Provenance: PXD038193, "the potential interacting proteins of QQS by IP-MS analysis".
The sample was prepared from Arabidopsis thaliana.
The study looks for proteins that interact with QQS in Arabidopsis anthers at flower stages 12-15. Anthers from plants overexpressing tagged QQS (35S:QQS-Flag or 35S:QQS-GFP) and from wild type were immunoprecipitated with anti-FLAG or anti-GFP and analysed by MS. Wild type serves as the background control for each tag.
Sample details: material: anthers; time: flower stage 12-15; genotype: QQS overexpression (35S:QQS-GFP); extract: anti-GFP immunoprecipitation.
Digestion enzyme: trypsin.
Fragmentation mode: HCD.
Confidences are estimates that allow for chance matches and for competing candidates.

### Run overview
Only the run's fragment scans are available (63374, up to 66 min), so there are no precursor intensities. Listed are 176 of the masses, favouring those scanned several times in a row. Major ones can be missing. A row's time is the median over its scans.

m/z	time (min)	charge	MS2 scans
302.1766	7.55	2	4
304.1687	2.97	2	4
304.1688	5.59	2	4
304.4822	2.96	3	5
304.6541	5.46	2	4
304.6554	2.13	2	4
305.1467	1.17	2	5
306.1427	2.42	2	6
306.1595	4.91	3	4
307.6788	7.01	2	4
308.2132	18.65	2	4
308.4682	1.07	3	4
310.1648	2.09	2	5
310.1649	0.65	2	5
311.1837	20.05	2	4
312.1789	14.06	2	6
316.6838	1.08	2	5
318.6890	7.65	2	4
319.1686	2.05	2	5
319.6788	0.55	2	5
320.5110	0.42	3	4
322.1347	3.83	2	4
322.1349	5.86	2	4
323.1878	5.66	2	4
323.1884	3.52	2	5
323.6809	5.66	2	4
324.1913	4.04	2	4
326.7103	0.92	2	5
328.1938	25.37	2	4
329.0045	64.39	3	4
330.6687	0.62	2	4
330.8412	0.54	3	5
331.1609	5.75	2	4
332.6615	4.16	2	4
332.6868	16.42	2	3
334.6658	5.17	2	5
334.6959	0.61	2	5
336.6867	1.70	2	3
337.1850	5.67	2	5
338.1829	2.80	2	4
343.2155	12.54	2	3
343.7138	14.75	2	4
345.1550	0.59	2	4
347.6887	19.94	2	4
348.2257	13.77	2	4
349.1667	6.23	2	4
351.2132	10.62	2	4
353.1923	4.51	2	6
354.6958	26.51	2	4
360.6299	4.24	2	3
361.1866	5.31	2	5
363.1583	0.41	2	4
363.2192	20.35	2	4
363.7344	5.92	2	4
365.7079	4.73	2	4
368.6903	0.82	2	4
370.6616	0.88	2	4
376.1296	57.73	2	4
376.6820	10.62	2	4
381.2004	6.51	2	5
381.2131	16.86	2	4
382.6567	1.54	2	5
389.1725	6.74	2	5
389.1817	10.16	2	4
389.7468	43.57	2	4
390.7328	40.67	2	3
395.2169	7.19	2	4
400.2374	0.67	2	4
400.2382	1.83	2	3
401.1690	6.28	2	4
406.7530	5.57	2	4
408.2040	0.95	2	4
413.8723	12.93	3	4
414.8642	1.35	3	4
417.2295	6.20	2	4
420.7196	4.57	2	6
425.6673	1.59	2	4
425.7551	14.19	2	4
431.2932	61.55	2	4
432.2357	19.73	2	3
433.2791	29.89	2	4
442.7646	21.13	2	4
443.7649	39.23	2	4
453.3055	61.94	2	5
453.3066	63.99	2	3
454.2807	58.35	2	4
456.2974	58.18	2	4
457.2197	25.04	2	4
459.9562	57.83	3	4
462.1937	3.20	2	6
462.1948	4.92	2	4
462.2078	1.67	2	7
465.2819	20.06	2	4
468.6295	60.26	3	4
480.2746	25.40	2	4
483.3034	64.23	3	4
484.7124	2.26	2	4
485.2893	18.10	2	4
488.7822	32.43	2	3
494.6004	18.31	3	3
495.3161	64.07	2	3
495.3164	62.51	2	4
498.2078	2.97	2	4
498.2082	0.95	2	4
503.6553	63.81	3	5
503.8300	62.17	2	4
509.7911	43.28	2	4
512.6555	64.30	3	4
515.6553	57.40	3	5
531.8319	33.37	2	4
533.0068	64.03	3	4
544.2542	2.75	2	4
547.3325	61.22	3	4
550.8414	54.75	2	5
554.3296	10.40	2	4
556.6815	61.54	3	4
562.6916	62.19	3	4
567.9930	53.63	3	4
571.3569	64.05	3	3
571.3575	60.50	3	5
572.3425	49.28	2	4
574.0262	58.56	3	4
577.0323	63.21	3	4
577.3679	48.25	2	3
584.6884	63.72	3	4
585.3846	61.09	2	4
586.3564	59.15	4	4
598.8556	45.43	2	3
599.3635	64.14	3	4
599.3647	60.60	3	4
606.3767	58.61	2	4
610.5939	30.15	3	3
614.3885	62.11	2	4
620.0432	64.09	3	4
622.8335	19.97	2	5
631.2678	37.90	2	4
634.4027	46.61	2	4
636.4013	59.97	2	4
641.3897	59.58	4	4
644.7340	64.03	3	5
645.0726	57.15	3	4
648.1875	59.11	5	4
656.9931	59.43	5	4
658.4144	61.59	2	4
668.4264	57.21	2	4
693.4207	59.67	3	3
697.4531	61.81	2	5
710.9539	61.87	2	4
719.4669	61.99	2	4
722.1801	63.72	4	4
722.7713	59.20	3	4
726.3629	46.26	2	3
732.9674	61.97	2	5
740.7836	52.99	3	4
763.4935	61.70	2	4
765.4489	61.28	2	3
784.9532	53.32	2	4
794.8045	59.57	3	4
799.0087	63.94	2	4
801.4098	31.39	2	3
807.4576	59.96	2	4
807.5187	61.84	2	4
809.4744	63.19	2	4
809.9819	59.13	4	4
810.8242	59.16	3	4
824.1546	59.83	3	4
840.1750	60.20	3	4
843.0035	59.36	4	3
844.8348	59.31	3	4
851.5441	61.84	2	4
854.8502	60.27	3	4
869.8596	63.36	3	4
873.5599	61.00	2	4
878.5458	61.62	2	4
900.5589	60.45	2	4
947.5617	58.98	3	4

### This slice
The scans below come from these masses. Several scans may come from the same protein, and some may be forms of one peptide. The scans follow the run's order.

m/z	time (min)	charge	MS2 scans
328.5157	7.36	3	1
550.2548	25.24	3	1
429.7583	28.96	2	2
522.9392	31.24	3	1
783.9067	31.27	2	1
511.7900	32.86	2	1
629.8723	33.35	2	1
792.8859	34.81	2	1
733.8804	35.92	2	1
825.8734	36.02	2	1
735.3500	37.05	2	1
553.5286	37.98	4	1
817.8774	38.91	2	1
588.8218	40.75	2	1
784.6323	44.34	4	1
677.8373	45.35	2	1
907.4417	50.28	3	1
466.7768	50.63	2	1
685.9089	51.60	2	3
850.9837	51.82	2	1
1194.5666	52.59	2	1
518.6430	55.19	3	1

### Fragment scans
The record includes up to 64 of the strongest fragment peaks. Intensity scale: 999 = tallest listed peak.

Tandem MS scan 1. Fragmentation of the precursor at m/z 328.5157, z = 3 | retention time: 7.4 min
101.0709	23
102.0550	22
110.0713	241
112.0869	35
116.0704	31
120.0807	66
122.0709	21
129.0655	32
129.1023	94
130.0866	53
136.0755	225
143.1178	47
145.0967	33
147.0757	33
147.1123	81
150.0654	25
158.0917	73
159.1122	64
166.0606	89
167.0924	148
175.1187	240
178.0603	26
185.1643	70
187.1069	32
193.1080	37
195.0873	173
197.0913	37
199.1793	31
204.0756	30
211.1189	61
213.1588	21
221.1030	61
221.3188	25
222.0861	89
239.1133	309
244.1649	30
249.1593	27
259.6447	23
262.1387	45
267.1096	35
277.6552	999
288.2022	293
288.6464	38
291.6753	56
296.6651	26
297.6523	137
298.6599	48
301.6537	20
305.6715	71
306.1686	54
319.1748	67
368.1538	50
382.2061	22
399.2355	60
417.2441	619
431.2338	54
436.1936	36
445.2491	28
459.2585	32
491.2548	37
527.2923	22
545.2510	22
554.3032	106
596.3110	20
Annotation:
ion	m/z
imm(Q)	101.0709
imm(H)	110.0713
y1-H2O	129.1023
y1-NH3	130.0866
a2	147.0757
y1	147.1123
y2	244.1649
y5++	298.6599
y4	459.2585
y5	596.3110
Peptide: SSVLHSQPK picked at isotope +1
How sure: speculative

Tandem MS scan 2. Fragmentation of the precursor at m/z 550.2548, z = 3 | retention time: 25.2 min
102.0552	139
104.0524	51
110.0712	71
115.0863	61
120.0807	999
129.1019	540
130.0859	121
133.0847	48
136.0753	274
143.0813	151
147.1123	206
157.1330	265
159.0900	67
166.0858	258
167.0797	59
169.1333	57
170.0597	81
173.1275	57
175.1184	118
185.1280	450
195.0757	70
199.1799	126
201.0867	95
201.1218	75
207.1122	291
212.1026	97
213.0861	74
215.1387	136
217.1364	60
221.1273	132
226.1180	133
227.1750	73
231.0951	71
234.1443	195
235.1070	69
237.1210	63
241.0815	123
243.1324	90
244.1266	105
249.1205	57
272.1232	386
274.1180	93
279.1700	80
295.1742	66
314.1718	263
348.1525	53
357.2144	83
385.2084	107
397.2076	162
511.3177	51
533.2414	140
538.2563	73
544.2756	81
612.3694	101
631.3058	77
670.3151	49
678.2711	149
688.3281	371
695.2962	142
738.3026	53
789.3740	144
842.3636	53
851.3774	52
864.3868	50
Annotation:
ion	m/z
a1	102.0552
imm(F)	120.0807
y1-H2O	129.1019
y1-NH3	130.0859
imm(Y)	136.0753
y1	147.1123
a2	231.0951
y2	234.1443
b2-H2O	241.0815
b6-H2O++	348.1525
y3	397.2076
y4	544.2756
y5	631.3058
y6-H2O	670.3151
y6	688.3281
b6-H2O	695.2962
y7	789.3740
b7-H2O	842.3636
Peptide: EEDKPNFTGSFYSK
How sure: firm

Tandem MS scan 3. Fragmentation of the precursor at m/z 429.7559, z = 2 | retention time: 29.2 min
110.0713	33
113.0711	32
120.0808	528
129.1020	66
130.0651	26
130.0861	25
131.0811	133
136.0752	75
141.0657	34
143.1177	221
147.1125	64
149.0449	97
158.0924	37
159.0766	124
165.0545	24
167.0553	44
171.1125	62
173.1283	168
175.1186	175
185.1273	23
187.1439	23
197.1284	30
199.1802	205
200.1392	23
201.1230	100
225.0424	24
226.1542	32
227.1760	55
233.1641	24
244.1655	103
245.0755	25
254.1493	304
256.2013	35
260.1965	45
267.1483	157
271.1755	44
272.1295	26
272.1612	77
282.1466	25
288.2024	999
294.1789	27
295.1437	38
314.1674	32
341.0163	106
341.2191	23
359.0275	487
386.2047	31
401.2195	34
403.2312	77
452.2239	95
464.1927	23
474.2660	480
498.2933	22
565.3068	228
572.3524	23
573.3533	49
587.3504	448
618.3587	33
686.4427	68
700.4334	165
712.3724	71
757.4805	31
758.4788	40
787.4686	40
Annotation:
ion	m/z
a2	131.0811
b2-H2O	141.0657
y1-NH3	158.0924
b2	159.0766
internal SL-CO	173.1283
y1	175.1186
internal IA	185.1273
internal LI-CO	199.1802
internal SL	201.1230
internal LI	227.1760
a3	244.1655
b3-H2O	254.1493
y2-NH3	271.1755
b3	272.1612
y2	288.2024
y5++	294.1789
y3-NH3	386.2047
y3	403.2312
y4	474.2660
y5	587.3504
y6	700.4334
y7	787.4686
Peptide: ASLIADIR
How sure: firm

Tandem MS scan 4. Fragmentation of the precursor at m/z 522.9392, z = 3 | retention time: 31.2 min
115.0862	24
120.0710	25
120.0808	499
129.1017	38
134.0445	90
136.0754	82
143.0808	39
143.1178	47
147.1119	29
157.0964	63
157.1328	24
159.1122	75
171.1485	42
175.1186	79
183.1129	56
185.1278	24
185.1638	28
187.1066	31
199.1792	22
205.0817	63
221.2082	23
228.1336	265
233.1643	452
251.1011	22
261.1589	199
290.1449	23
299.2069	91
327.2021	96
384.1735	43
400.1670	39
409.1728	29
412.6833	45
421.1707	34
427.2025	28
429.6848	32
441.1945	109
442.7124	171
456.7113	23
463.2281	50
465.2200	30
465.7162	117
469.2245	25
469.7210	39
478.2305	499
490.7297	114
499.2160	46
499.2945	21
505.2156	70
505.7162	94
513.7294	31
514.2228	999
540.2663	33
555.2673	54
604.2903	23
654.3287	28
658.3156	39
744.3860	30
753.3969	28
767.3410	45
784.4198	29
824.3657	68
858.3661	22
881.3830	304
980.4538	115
Annotation:
ion	m/z
imm(F)	120.0808
y1	175.1186
internal VGA	228.1336
a2	233.1643
b2	261.1589
y2	290.1449
internal VGAV	327.2021
y6++	384.1735
y7++	412.6833
y3	427.2025
y8++	441.1945
y9++	490.7297
y10++	540.2663
y4	555.2673
y12++	604.2903
y6	767.3410
y7	824.3657
y8	881.3830
y9	980.4538
Peptide: FLVGAVVGGPDQHDR
How sure: firm

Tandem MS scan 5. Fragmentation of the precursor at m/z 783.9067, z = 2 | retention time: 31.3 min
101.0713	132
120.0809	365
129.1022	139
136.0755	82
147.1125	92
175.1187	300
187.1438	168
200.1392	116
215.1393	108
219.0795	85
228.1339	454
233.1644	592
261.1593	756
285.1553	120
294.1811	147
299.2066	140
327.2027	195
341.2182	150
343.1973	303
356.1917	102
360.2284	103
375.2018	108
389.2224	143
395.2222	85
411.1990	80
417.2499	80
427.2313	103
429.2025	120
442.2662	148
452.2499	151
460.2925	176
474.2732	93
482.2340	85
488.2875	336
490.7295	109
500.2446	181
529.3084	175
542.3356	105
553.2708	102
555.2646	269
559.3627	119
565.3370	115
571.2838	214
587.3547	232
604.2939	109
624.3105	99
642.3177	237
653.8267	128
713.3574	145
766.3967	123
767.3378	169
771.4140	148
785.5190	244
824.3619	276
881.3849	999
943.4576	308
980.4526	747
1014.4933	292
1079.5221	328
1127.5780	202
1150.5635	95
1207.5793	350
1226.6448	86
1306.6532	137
Same neutral mass as scan 4, in a different charge state and at about the same time. The peaks in common include that scan's y1, y4, y6, y7, y8, y9, y9++ and y12++.
Annotation:
ion	m/z
imm(Q)	101.0713
imm(F)	120.0809
y1	175.1187
internal VGA	228.1339
a2	233.1644
b2	261.1593
internal VGAV	327.2027
internal LVGA	341.2182
b3	360.2284
b4	417.2499
a5	460.2925
b5	488.2875
y9++	490.7295
y4	555.2646
a6	559.3627
b6	587.3547
y12++	604.2939
y13++	653.8267
y6	767.3378
y7	824.3619
y8	881.3849
y9	980.4526
y10	1079.5221
y11	1150.5635
y12	1207.5793
y13	1306.6532
Peptide: FLVGAVVGGPDQHDR
How sure: firm

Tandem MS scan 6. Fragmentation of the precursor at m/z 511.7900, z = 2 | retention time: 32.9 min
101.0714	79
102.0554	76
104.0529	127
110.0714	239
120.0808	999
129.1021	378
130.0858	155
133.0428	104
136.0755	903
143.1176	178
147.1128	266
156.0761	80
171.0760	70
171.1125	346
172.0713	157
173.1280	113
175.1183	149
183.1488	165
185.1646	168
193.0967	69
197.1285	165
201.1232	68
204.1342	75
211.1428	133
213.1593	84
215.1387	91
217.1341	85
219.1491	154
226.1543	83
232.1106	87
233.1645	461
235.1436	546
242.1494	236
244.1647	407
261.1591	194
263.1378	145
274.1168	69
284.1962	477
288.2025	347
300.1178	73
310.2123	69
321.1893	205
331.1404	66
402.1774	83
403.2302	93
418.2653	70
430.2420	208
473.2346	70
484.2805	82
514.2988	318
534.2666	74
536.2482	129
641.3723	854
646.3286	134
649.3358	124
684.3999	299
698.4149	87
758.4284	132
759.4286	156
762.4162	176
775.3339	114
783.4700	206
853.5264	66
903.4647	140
Annotation:
ion	m/z
imm(M)	104.0529
imm(F)	120.0808
y1-H2O	129.1021
y1-NH3	130.0858
y1	147.1128
y2	204.1342
a2	233.1645
b2	261.1591
y5	536.2482
y6	649.3358
y7-CH4SO	698.4149
y7	762.4162
Peptide: FILLAM(+15.99)NGK
How sure: fair

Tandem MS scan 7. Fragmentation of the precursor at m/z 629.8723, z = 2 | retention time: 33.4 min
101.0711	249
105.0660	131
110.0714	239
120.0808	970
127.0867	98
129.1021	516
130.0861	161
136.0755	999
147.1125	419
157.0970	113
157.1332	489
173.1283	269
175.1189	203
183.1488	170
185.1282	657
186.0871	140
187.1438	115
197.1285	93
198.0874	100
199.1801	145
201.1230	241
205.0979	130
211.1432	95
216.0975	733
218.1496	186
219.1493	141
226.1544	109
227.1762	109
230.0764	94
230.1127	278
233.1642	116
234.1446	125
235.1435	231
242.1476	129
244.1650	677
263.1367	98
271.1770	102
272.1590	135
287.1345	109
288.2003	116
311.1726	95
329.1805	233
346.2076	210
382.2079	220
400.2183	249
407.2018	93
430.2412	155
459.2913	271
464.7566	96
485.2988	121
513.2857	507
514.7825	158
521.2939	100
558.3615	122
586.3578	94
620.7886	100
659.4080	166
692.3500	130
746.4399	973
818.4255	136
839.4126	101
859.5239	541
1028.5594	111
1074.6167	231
Annotation:
ion	m/z
imm(Q)	101.0711
y1-H2O	129.1021
y1-NH3	130.0861
y1	147.1125
a2	157.1332
b2	185.1282
internal SQ-H2O	198.0874
y2-NH3	201.1230
internal SQ	216.0975
y2	218.1496
internal QI	242.1476
a3	244.1650
b3	272.1590
internal ASQ	287.1345
y3-NH3	329.1805
y3	346.2076
b4-H2O	382.2079
b4	400.2183
y4	459.2913
y5	558.3615
y6	659.4080
y7	746.4399
y8	859.5239
y10	1074.6167
Peptide: LASQISTVLQAK
How sure: firm

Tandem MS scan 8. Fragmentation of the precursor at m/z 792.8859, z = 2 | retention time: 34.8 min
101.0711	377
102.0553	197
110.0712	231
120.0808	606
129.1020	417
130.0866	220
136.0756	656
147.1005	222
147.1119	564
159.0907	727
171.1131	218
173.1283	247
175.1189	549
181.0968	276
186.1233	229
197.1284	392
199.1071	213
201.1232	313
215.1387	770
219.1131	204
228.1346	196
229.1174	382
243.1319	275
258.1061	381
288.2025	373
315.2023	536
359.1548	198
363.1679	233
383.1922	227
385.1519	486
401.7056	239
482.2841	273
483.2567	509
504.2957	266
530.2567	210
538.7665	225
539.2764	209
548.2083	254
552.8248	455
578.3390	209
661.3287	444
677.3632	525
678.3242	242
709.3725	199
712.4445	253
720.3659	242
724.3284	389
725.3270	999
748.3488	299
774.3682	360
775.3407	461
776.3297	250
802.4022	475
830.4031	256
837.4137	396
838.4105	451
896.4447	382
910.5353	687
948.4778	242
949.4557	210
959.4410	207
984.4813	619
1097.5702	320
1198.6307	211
Annotation:
ion	m/z
imm(E)	102.0553
imm(F)	120.0808
y1-H2O	129.1020
y1-NH3	130.0866
y1	147.1119
y2-NH3	201.1232
b3	258.1061
y7	724.3284
b7	748.3488
y8	837.4137
y9	984.4813
y10	1097.5702
y11	1198.6307
Peptide: AADETLFLC(+57.02)STASAK
How sure: firm

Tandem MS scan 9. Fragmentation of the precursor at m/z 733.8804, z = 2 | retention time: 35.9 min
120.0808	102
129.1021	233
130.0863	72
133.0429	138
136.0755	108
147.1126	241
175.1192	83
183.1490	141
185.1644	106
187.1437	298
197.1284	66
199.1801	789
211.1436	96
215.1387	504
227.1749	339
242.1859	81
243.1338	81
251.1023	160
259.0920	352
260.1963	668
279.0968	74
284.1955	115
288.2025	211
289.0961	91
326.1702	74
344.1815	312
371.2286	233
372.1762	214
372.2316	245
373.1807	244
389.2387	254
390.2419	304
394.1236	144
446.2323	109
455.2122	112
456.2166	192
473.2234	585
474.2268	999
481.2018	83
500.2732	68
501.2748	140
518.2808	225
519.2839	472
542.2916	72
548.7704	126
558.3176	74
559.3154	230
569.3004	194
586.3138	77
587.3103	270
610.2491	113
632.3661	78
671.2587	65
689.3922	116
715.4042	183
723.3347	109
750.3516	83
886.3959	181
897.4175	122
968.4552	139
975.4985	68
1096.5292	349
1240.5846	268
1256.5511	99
Annotation:
ion	m/z
y1-H2O	129.1021
y1-NH3	130.0863
imm(C(cam))	133.0429
imm(Y)	136.0755
y1	147.1126
a2	199.1801
b2	227.1749
b3	284.1955
b4	371.2286
y4	481.2018
internal IYIE	519.2839
y9++	548.7704
y5	610.2491
y6	723.3347
y7	886.3959
y9	1096.5292
y11	1240.5846
Peptide: LIGSPIYIEC(+57.02)SSK
How sure: firm

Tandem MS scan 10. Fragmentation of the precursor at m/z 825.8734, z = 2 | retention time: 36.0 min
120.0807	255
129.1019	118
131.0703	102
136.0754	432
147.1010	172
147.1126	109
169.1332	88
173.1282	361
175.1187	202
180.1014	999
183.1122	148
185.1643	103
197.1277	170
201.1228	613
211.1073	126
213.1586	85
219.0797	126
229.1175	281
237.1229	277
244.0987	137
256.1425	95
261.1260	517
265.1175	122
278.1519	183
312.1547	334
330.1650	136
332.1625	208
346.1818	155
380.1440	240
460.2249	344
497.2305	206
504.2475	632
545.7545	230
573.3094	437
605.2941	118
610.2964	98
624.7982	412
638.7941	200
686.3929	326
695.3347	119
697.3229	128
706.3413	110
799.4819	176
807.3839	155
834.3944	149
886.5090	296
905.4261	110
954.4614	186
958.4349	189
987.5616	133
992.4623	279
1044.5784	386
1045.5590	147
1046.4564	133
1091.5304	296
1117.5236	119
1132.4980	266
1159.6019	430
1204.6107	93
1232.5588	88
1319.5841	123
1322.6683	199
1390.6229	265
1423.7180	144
Annotation:
ion	m/z
imm(F)	120.0807
y1-H2O	129.1019
imm(Y)	136.0754
y1	147.1126
b2-CH4SO	197.1277
b2	261.1260
y2	278.1519
b3	332.1625
y4	504.2475
y5	605.2941
y6	706.3413
y7	807.3839
y8	954.4614
b9	1046.4564
y9	1117.5236
y10	1232.5588
y11	1319.5841
y12	1390.6229
Peptide: IM(+15.99)ASDYFTTTPEMK
How sure: firm

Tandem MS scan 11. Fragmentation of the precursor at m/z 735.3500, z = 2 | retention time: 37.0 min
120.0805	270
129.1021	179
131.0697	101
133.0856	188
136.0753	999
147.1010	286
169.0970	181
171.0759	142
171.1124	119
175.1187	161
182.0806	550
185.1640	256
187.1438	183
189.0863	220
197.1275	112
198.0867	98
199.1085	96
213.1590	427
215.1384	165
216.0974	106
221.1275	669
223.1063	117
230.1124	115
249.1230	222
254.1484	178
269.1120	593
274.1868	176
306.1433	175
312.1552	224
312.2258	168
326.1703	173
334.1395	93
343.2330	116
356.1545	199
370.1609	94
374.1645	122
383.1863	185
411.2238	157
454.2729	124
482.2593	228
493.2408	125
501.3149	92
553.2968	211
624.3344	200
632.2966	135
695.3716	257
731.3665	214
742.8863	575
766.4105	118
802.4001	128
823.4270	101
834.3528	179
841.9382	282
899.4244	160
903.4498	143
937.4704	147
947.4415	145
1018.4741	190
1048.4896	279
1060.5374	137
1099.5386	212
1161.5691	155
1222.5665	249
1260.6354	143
Annotation:
ion	m/z
imm(Y)	136.0753
b2	169.0970
y1	182.0806
y2	269.1120
internal PVD	312.1552
y3	370.1609
b4	383.1863
internal PVDV	411.2238
b5	482.2593
b6	553.2968
b7	624.3344
b8	695.3716
b9	766.4105
b10	823.4270
b11	937.4704
Peptide: APVDVAAAAGNYTSY
How sure: firm

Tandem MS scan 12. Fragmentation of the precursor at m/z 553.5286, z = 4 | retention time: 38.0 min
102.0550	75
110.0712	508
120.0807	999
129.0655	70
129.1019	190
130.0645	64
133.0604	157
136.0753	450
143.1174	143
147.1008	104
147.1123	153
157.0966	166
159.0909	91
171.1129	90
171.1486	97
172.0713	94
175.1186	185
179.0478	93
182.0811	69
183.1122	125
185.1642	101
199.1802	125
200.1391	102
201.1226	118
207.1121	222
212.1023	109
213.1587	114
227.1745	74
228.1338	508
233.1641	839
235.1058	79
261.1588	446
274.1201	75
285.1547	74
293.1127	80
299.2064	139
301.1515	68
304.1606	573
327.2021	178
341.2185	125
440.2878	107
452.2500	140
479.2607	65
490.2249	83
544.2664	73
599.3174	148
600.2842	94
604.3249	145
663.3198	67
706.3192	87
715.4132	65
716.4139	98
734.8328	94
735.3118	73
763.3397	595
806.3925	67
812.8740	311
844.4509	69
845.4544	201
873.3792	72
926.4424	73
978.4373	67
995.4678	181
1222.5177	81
Relative to scan 5, this peptide measures about 644.29 Da heavier. Shared peaks include that scan's b2 and y1. Moved by the same mass, divided by the ion's charge: scan 5's y9++ to 812.8740 (y14++ here), y12++ to 926.4424 (y17++ here).
Annotation:
ion	m/z
imm(E)	102.0550
imm(H)	110.0712
imm(F)	120.0807
internal GA	129.0655
internal VG-CO	129.1019
internal AV-CO	143.1174
internal VG	157.0966
internal AV	171.1129
y1	175.1186
internal LV-CO	185.1642
internal GGP	212.1023
internal LV	213.1587
internal VGA	228.1338
a2	233.1641
b2	261.1588
y2	304.1606
internal VGAV	327.2021
internal LVGA	341.2185
y12+++	490.2249
y9++	600.2842
y11++	706.3192
y12++	734.8328
y13++	763.3397
y14++	812.8740
y17++	926.4424
Peptide: FLVGAVVGGPDQHDRFPDER
How sure: firm

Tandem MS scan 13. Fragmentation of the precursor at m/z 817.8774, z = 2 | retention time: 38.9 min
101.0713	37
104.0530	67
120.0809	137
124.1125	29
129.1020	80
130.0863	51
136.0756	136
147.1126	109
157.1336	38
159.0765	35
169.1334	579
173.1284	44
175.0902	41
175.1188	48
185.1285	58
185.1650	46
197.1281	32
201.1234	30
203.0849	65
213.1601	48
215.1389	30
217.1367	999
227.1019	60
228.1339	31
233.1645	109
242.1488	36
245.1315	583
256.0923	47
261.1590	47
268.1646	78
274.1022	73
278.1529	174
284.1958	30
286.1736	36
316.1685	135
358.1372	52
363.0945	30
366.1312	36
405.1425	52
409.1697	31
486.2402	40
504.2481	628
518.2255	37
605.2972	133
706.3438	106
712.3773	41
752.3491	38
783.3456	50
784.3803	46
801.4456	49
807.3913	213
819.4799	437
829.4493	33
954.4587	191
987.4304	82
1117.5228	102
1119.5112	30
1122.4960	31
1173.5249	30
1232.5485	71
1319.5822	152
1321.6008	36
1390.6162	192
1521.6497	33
Compared with scan 10, this peptide measures about 15.99 Da lighter. Shared peaks include scan 10's y5, y6, y7, y8, y9, y10, y11 and y12. Moved by the same mass: that scan's b2 to 245.1315, b3 to 316.1685.
Annotation:
ion	m/z
imm(M)	104.0530
imm(F)	120.0809
y1-H2O	129.1020
y1-NH3	130.0863
imm(Y)	136.0756
y1	147.1126
internal AS	159.0765
internal MA-CO	175.0902
internal MA	203.0849
a2	217.1367
internal PE	227.1019
b2	245.1315
internal ASD-H2O	256.0923
internal ASD	274.1022
y2	278.1529
b3	316.1685
internal SDY	366.1312
internal MASD	405.1425
y4-H2O	486.2402
y4	504.2481
b5	518.2255
y5	605.2972
y6	706.3438
y7	807.3913
y8	954.4587
y9	1117.5228
y10	1232.5485
y11	1319.5822
y12	1390.6162
y13	1521.6497
Peptide: IMASDYFTTTPEMK
How sure: firm

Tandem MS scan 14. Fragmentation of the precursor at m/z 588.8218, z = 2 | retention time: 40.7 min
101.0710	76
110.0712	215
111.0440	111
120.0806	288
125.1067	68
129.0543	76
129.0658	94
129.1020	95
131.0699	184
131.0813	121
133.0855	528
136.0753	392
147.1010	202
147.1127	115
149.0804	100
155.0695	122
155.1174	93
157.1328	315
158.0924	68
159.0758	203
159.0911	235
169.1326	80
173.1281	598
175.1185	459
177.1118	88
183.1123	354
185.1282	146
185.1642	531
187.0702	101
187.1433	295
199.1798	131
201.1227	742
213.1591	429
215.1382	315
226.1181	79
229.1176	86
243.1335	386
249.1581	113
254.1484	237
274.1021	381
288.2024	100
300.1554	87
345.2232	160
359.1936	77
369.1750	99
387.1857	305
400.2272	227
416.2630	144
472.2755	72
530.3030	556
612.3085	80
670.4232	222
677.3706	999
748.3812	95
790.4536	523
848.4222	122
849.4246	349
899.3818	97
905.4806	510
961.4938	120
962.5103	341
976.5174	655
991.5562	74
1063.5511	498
Annotation: -
Peptide: none found

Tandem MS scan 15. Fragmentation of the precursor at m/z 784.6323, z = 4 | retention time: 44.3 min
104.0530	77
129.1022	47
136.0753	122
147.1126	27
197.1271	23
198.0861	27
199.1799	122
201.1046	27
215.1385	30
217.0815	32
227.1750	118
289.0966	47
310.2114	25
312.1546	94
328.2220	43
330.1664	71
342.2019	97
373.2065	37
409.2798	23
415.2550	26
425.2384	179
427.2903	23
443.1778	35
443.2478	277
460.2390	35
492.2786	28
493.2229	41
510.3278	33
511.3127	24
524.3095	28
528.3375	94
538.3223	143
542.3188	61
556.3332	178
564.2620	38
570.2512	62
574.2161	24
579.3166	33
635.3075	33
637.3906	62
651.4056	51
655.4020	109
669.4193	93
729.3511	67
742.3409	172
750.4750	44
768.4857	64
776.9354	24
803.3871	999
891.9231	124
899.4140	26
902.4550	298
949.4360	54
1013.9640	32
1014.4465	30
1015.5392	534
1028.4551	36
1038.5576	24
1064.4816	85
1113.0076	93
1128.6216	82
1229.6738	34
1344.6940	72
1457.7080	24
Annotation:
ion	m/z
y1-H2O	129.1022
imm(Y)	136.0753
y1	147.1126
y13++	729.3511
y13	1457.7080
Peptide: APVDVAAAAGNYTSYQVPVDVEASGHYQQK
How sure: tentative

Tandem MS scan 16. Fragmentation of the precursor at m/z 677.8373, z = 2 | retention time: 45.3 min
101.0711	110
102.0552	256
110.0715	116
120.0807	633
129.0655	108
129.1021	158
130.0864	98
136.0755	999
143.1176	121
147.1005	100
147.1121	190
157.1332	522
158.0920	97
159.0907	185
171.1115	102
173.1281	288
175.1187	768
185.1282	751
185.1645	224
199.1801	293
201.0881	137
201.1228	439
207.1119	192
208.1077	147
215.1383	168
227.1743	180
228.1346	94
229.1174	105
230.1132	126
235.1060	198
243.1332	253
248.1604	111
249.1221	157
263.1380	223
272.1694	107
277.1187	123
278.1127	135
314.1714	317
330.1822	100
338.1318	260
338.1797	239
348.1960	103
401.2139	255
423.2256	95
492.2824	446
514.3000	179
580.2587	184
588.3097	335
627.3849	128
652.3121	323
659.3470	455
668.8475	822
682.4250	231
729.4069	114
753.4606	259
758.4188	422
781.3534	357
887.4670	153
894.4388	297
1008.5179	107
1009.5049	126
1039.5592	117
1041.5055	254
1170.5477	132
Annotation:
ion	m/z
imm(E)	102.0552
imm(F)	120.0807
y1-H2O	129.1021
y1-NH3	130.0864
y1	147.1121
a2	157.1332
b2	185.1282
y2	248.1604
b3	314.1714
y4	492.2824
y5	652.3121
y6	781.3534
y7	894.4388
y8	1041.5055
y9	1170.5477
Peptide: LAEFLEC(+57.02)PFTK
How sure: firm

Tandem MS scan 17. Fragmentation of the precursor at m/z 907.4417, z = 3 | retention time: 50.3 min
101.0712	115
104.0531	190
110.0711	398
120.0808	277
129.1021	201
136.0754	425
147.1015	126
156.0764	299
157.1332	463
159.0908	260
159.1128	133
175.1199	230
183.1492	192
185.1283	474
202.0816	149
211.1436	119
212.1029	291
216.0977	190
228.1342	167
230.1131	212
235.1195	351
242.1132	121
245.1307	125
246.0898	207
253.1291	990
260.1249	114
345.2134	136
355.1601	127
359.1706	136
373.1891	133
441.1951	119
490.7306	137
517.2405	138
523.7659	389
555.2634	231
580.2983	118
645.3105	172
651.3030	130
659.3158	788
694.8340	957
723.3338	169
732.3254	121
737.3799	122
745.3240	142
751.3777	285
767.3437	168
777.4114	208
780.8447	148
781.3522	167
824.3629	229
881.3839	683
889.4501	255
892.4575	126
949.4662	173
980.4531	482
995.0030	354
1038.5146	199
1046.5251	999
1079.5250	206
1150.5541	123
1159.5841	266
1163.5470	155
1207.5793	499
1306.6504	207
Relative to scan 5, the neutral mass is about 1153.50 Da heavier. Shared peaks include scan 5's y7, y8, y9, y9++, y10, y11, y12 and y13.
Annotation:
ion	m/z
imm(Q)	101.0712
imm(M)	104.0531
imm(H)	110.0711
imm(F)	120.0808
a2	157.1332
y1	175.1199
b2	185.1283
internal GGP	212.1029
internal VGA	228.1342
internal PNF	359.1706
y8++	441.1951
y9++	490.7306
b5	517.2405
y4	555.2634
b7	732.3254
y6	767.3437
y7	824.3629
y8	881.3839
y17++	889.4501
y9	980.4531
y19++	995.0030
y20++	1038.5146
y10	1079.5250
y11	1150.5541
y12	1207.5793
y13	1306.6504
Peptide: AIMNSQSPNPNFLVGAVVGGPDQHDR
How sure: firm

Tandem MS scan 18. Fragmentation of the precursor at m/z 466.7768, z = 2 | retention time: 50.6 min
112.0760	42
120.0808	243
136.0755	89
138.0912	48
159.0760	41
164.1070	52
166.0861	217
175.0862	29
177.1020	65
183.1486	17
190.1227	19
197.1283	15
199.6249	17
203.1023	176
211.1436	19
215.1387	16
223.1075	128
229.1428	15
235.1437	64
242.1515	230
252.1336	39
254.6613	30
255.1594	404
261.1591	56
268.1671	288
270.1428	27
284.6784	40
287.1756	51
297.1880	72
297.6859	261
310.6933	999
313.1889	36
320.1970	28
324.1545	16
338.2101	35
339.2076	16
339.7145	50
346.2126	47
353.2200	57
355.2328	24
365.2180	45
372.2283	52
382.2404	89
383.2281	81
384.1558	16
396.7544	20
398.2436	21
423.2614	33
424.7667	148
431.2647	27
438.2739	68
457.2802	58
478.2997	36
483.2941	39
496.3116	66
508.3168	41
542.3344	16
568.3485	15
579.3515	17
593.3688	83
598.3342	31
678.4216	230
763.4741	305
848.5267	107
Annotation:
ion	m/z
imm(F)	120.0808
y1	166.0861
a2	183.1486
b2	211.1436
y2	223.1075
y3	324.1545
a4	355.2328
b4-H2O	365.2180
b4	383.2281
b5-H2O	478.2997
b5	496.3116
Peptide: IPATIITGF
How sure: good

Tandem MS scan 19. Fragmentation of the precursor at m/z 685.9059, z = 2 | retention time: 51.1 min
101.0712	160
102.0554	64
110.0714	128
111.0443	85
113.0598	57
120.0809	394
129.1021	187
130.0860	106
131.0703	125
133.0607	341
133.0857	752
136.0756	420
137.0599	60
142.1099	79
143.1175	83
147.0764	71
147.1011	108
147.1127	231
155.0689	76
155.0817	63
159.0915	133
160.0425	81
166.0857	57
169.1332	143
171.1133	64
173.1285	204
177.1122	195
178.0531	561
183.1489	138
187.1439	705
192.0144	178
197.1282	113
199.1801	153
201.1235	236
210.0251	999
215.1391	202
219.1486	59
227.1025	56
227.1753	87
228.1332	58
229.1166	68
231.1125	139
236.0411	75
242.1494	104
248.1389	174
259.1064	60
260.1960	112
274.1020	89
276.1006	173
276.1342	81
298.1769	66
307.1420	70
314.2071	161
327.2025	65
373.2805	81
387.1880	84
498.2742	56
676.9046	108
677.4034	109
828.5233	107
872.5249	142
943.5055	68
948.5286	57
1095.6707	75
Annotation:
ion	m/z
a1	101.0712
imm(E)	102.0554
imm(F)	120.0809
y1-H2O	129.1021
y1-NH3	130.0860
y1	147.1127
a2	248.1389
b2-NH3	259.1064
y2	260.1960
b2	276.1342
y3	373.2805
prec-H2O++	676.9046
prec-H2O++ isotope	677.4034
y7	828.5233
y10	1095.6707
Peptide: QFGPIENVILIK
How sure: good

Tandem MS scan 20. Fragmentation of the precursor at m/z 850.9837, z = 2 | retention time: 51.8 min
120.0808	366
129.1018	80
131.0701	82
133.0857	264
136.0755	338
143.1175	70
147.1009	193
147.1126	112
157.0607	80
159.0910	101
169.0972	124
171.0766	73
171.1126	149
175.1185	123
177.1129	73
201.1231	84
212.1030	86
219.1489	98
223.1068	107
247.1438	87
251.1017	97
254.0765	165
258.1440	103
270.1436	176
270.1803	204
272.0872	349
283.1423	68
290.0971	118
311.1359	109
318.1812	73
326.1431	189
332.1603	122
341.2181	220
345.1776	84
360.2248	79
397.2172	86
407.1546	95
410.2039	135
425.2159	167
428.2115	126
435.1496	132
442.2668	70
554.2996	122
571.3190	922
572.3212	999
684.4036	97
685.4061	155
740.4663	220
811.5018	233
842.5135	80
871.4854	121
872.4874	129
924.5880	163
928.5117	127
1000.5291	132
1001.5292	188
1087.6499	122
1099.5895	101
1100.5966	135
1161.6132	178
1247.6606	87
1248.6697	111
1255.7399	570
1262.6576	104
Annotation:
ion	m/z
imm(Y)	136.0755
b2-H2O	171.0766
y1	175.1185
internal TVG	258.1440
b3-H2O	270.1436
internal PAY	332.1603
b4	345.1776
b5-H2O	428.2115
y6	740.4663
y7	811.5018
y8	924.5880
y9	1087.6499
y11	1255.7399
Peptide: STVGTPAYIAPEILLR
How sure: good

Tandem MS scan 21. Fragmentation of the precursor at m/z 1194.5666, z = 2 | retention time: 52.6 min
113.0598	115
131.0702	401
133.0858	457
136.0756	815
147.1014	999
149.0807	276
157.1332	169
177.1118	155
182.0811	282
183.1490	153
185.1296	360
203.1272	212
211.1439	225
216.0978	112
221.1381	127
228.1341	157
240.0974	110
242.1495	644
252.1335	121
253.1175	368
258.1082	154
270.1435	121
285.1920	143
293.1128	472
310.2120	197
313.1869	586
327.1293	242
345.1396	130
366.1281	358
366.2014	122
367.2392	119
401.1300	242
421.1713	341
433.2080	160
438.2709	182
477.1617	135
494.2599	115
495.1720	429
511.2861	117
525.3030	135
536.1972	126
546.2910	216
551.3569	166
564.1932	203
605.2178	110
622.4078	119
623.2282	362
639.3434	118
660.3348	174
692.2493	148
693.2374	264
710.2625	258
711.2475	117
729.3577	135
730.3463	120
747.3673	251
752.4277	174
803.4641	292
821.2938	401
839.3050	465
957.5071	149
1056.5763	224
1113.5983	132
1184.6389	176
Annotation:
ion	m/z
imm(Y)	136.0756
y1	182.0811
internal VGA	228.1341
internal GAL	242.1495
internal PAT-H2O	252.1335
y2	253.1175
internal PAT	270.1435
internal PLV	310.2120
internal GALA	313.1869
internal EQS-H2O	327.1293
internal EQS	345.1396
b3	366.1281
y3	366.2014
internal YEQ	421.1713
internal PATY	433.2080
internal PLVGA	438.2709
b4-H2O	477.1617
y5	494.2599
b4	495.1720
internal DYEQ	536.1972
internal PATYI	546.2910
internal PLVGAL	551.3569
b5-H2O	605.2178
b5	623.2282
internal PATYIN	660.3348
b6-H2O	692.2493
b6-NH3	693.2374
b6	710.2625
y8	803.4641
b7-H2O	821.2938
b7	839.3050
Peptide: SDYEQSEPATYINSPLVGALAY
How sure: good

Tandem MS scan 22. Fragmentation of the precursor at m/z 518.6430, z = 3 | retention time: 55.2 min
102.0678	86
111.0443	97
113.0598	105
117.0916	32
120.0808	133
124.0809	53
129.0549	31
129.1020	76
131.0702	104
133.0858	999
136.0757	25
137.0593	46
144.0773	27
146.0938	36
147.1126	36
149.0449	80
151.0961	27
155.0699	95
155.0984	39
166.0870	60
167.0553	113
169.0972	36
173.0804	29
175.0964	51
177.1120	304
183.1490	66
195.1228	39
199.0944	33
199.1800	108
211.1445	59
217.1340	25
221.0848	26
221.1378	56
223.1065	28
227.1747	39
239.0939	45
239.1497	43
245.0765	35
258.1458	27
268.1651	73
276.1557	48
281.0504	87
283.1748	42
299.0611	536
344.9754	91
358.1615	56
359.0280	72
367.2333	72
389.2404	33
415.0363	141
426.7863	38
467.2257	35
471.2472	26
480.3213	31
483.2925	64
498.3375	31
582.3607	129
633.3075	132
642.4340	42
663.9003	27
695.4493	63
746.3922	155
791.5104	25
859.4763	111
Annotation:
ion	m/z
y1-H2O	129.1020
y1	147.1126
y3++	195.1228
y2-H2O	258.1458
y2	276.1557
y3	389.2404
b5	483.2925
b6	582.3607
y5	633.3075
b7	695.4493
y6	746.3922
y7	859.4763
Peptide: SKPAVVILIDELEK
How sure: firm

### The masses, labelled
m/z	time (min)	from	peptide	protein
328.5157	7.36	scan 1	SSVLHSQPK picked at isotope +1 (only a guess)	SRK2D (or a close relative), if the peptide is right
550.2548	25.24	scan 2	EEDKPNFTGSFYSK	RHM3
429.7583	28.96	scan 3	ASLIADIR	RHM3
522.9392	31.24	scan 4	FLVGAVVGGPDQHDR	At4g02290
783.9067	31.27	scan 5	FLVGAVVGGPDQHDR	At4g02290
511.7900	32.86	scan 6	FILLAM(+15.99)NGK (uncertain)	RHM3, if the peptide is right
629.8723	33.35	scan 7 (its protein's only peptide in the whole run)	LASQISTVLQAK	At1g01640 (Q7XA68) (rests on one peptide)
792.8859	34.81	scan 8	AADETLFLC(+57.02)STASAK	AGM1
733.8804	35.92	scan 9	LIGSPIYIEC(+57.02)SSK	ARAC5
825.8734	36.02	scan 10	IM(+15.99)ASDYFTTTPEMK	hypothetical protein (A0A178W3A8)
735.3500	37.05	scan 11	APVDVAAAAGNYTSY	hypothetical protein (A0A178W3A8)
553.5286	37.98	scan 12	FLVGAVVGGPDQHDRFPDER	At4g02290
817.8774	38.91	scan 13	IMASDYFTTTPEMK	hypothetical protein (A0A178W3A8)
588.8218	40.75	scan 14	not assigned	-
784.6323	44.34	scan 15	APVDVAAAAGNYTSYQVPVDVEASGHYQQK (uncertain)	hypothetical protein (A0A178W3A8), if the peptide is right
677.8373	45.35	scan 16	LAEFLEC(+57.02)PFTK	SOT11
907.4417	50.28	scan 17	AIMNSQSPNPNFLVGAVVGGPDQHDR	At4g02290
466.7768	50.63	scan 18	IPATIITGF	CobW C-terminal domain-containing protein (A0A654ESB2)
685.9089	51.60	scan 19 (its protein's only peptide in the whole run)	QFGPIENVILIK	PPR4 (rests on one peptide)
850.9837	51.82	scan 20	STVGTPAYIAPEILLR	SRK2D
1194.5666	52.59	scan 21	SDYEQSEPATYINSPLVGALAY	At4g02290
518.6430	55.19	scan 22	SKPAVVILIDELEK	hypothetical protein (A0A178W3A8)

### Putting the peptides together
- Scans 2 and 3: 2 peptides of Trifunctional UDP-glucose 4,6-dehydratase/UDP-4-keto-6-deoxy-D-glucose 3,5-epimerase/UDP-4-keto-L-rhamnose-reductase RHM3 (RHM3, Q9LH76). These scans cover residues 417-424 and 500-513 of its 664 residues. Scan 6 may belong here too.
- Scans 4, 5, 12, 17 and 21: 4 peptides of Endoglucanase 17 (At4g02290, O81416). These scans cover residues 456-508 of its 516 residues.
- Scans 10, 11, 13 and 22: 3 peptides of hypothetical protein (At1g27090, A0A178W3A8). These scans cover residues 55-68 and 234-262 of its 420 residues. Scan 15 may belong here too.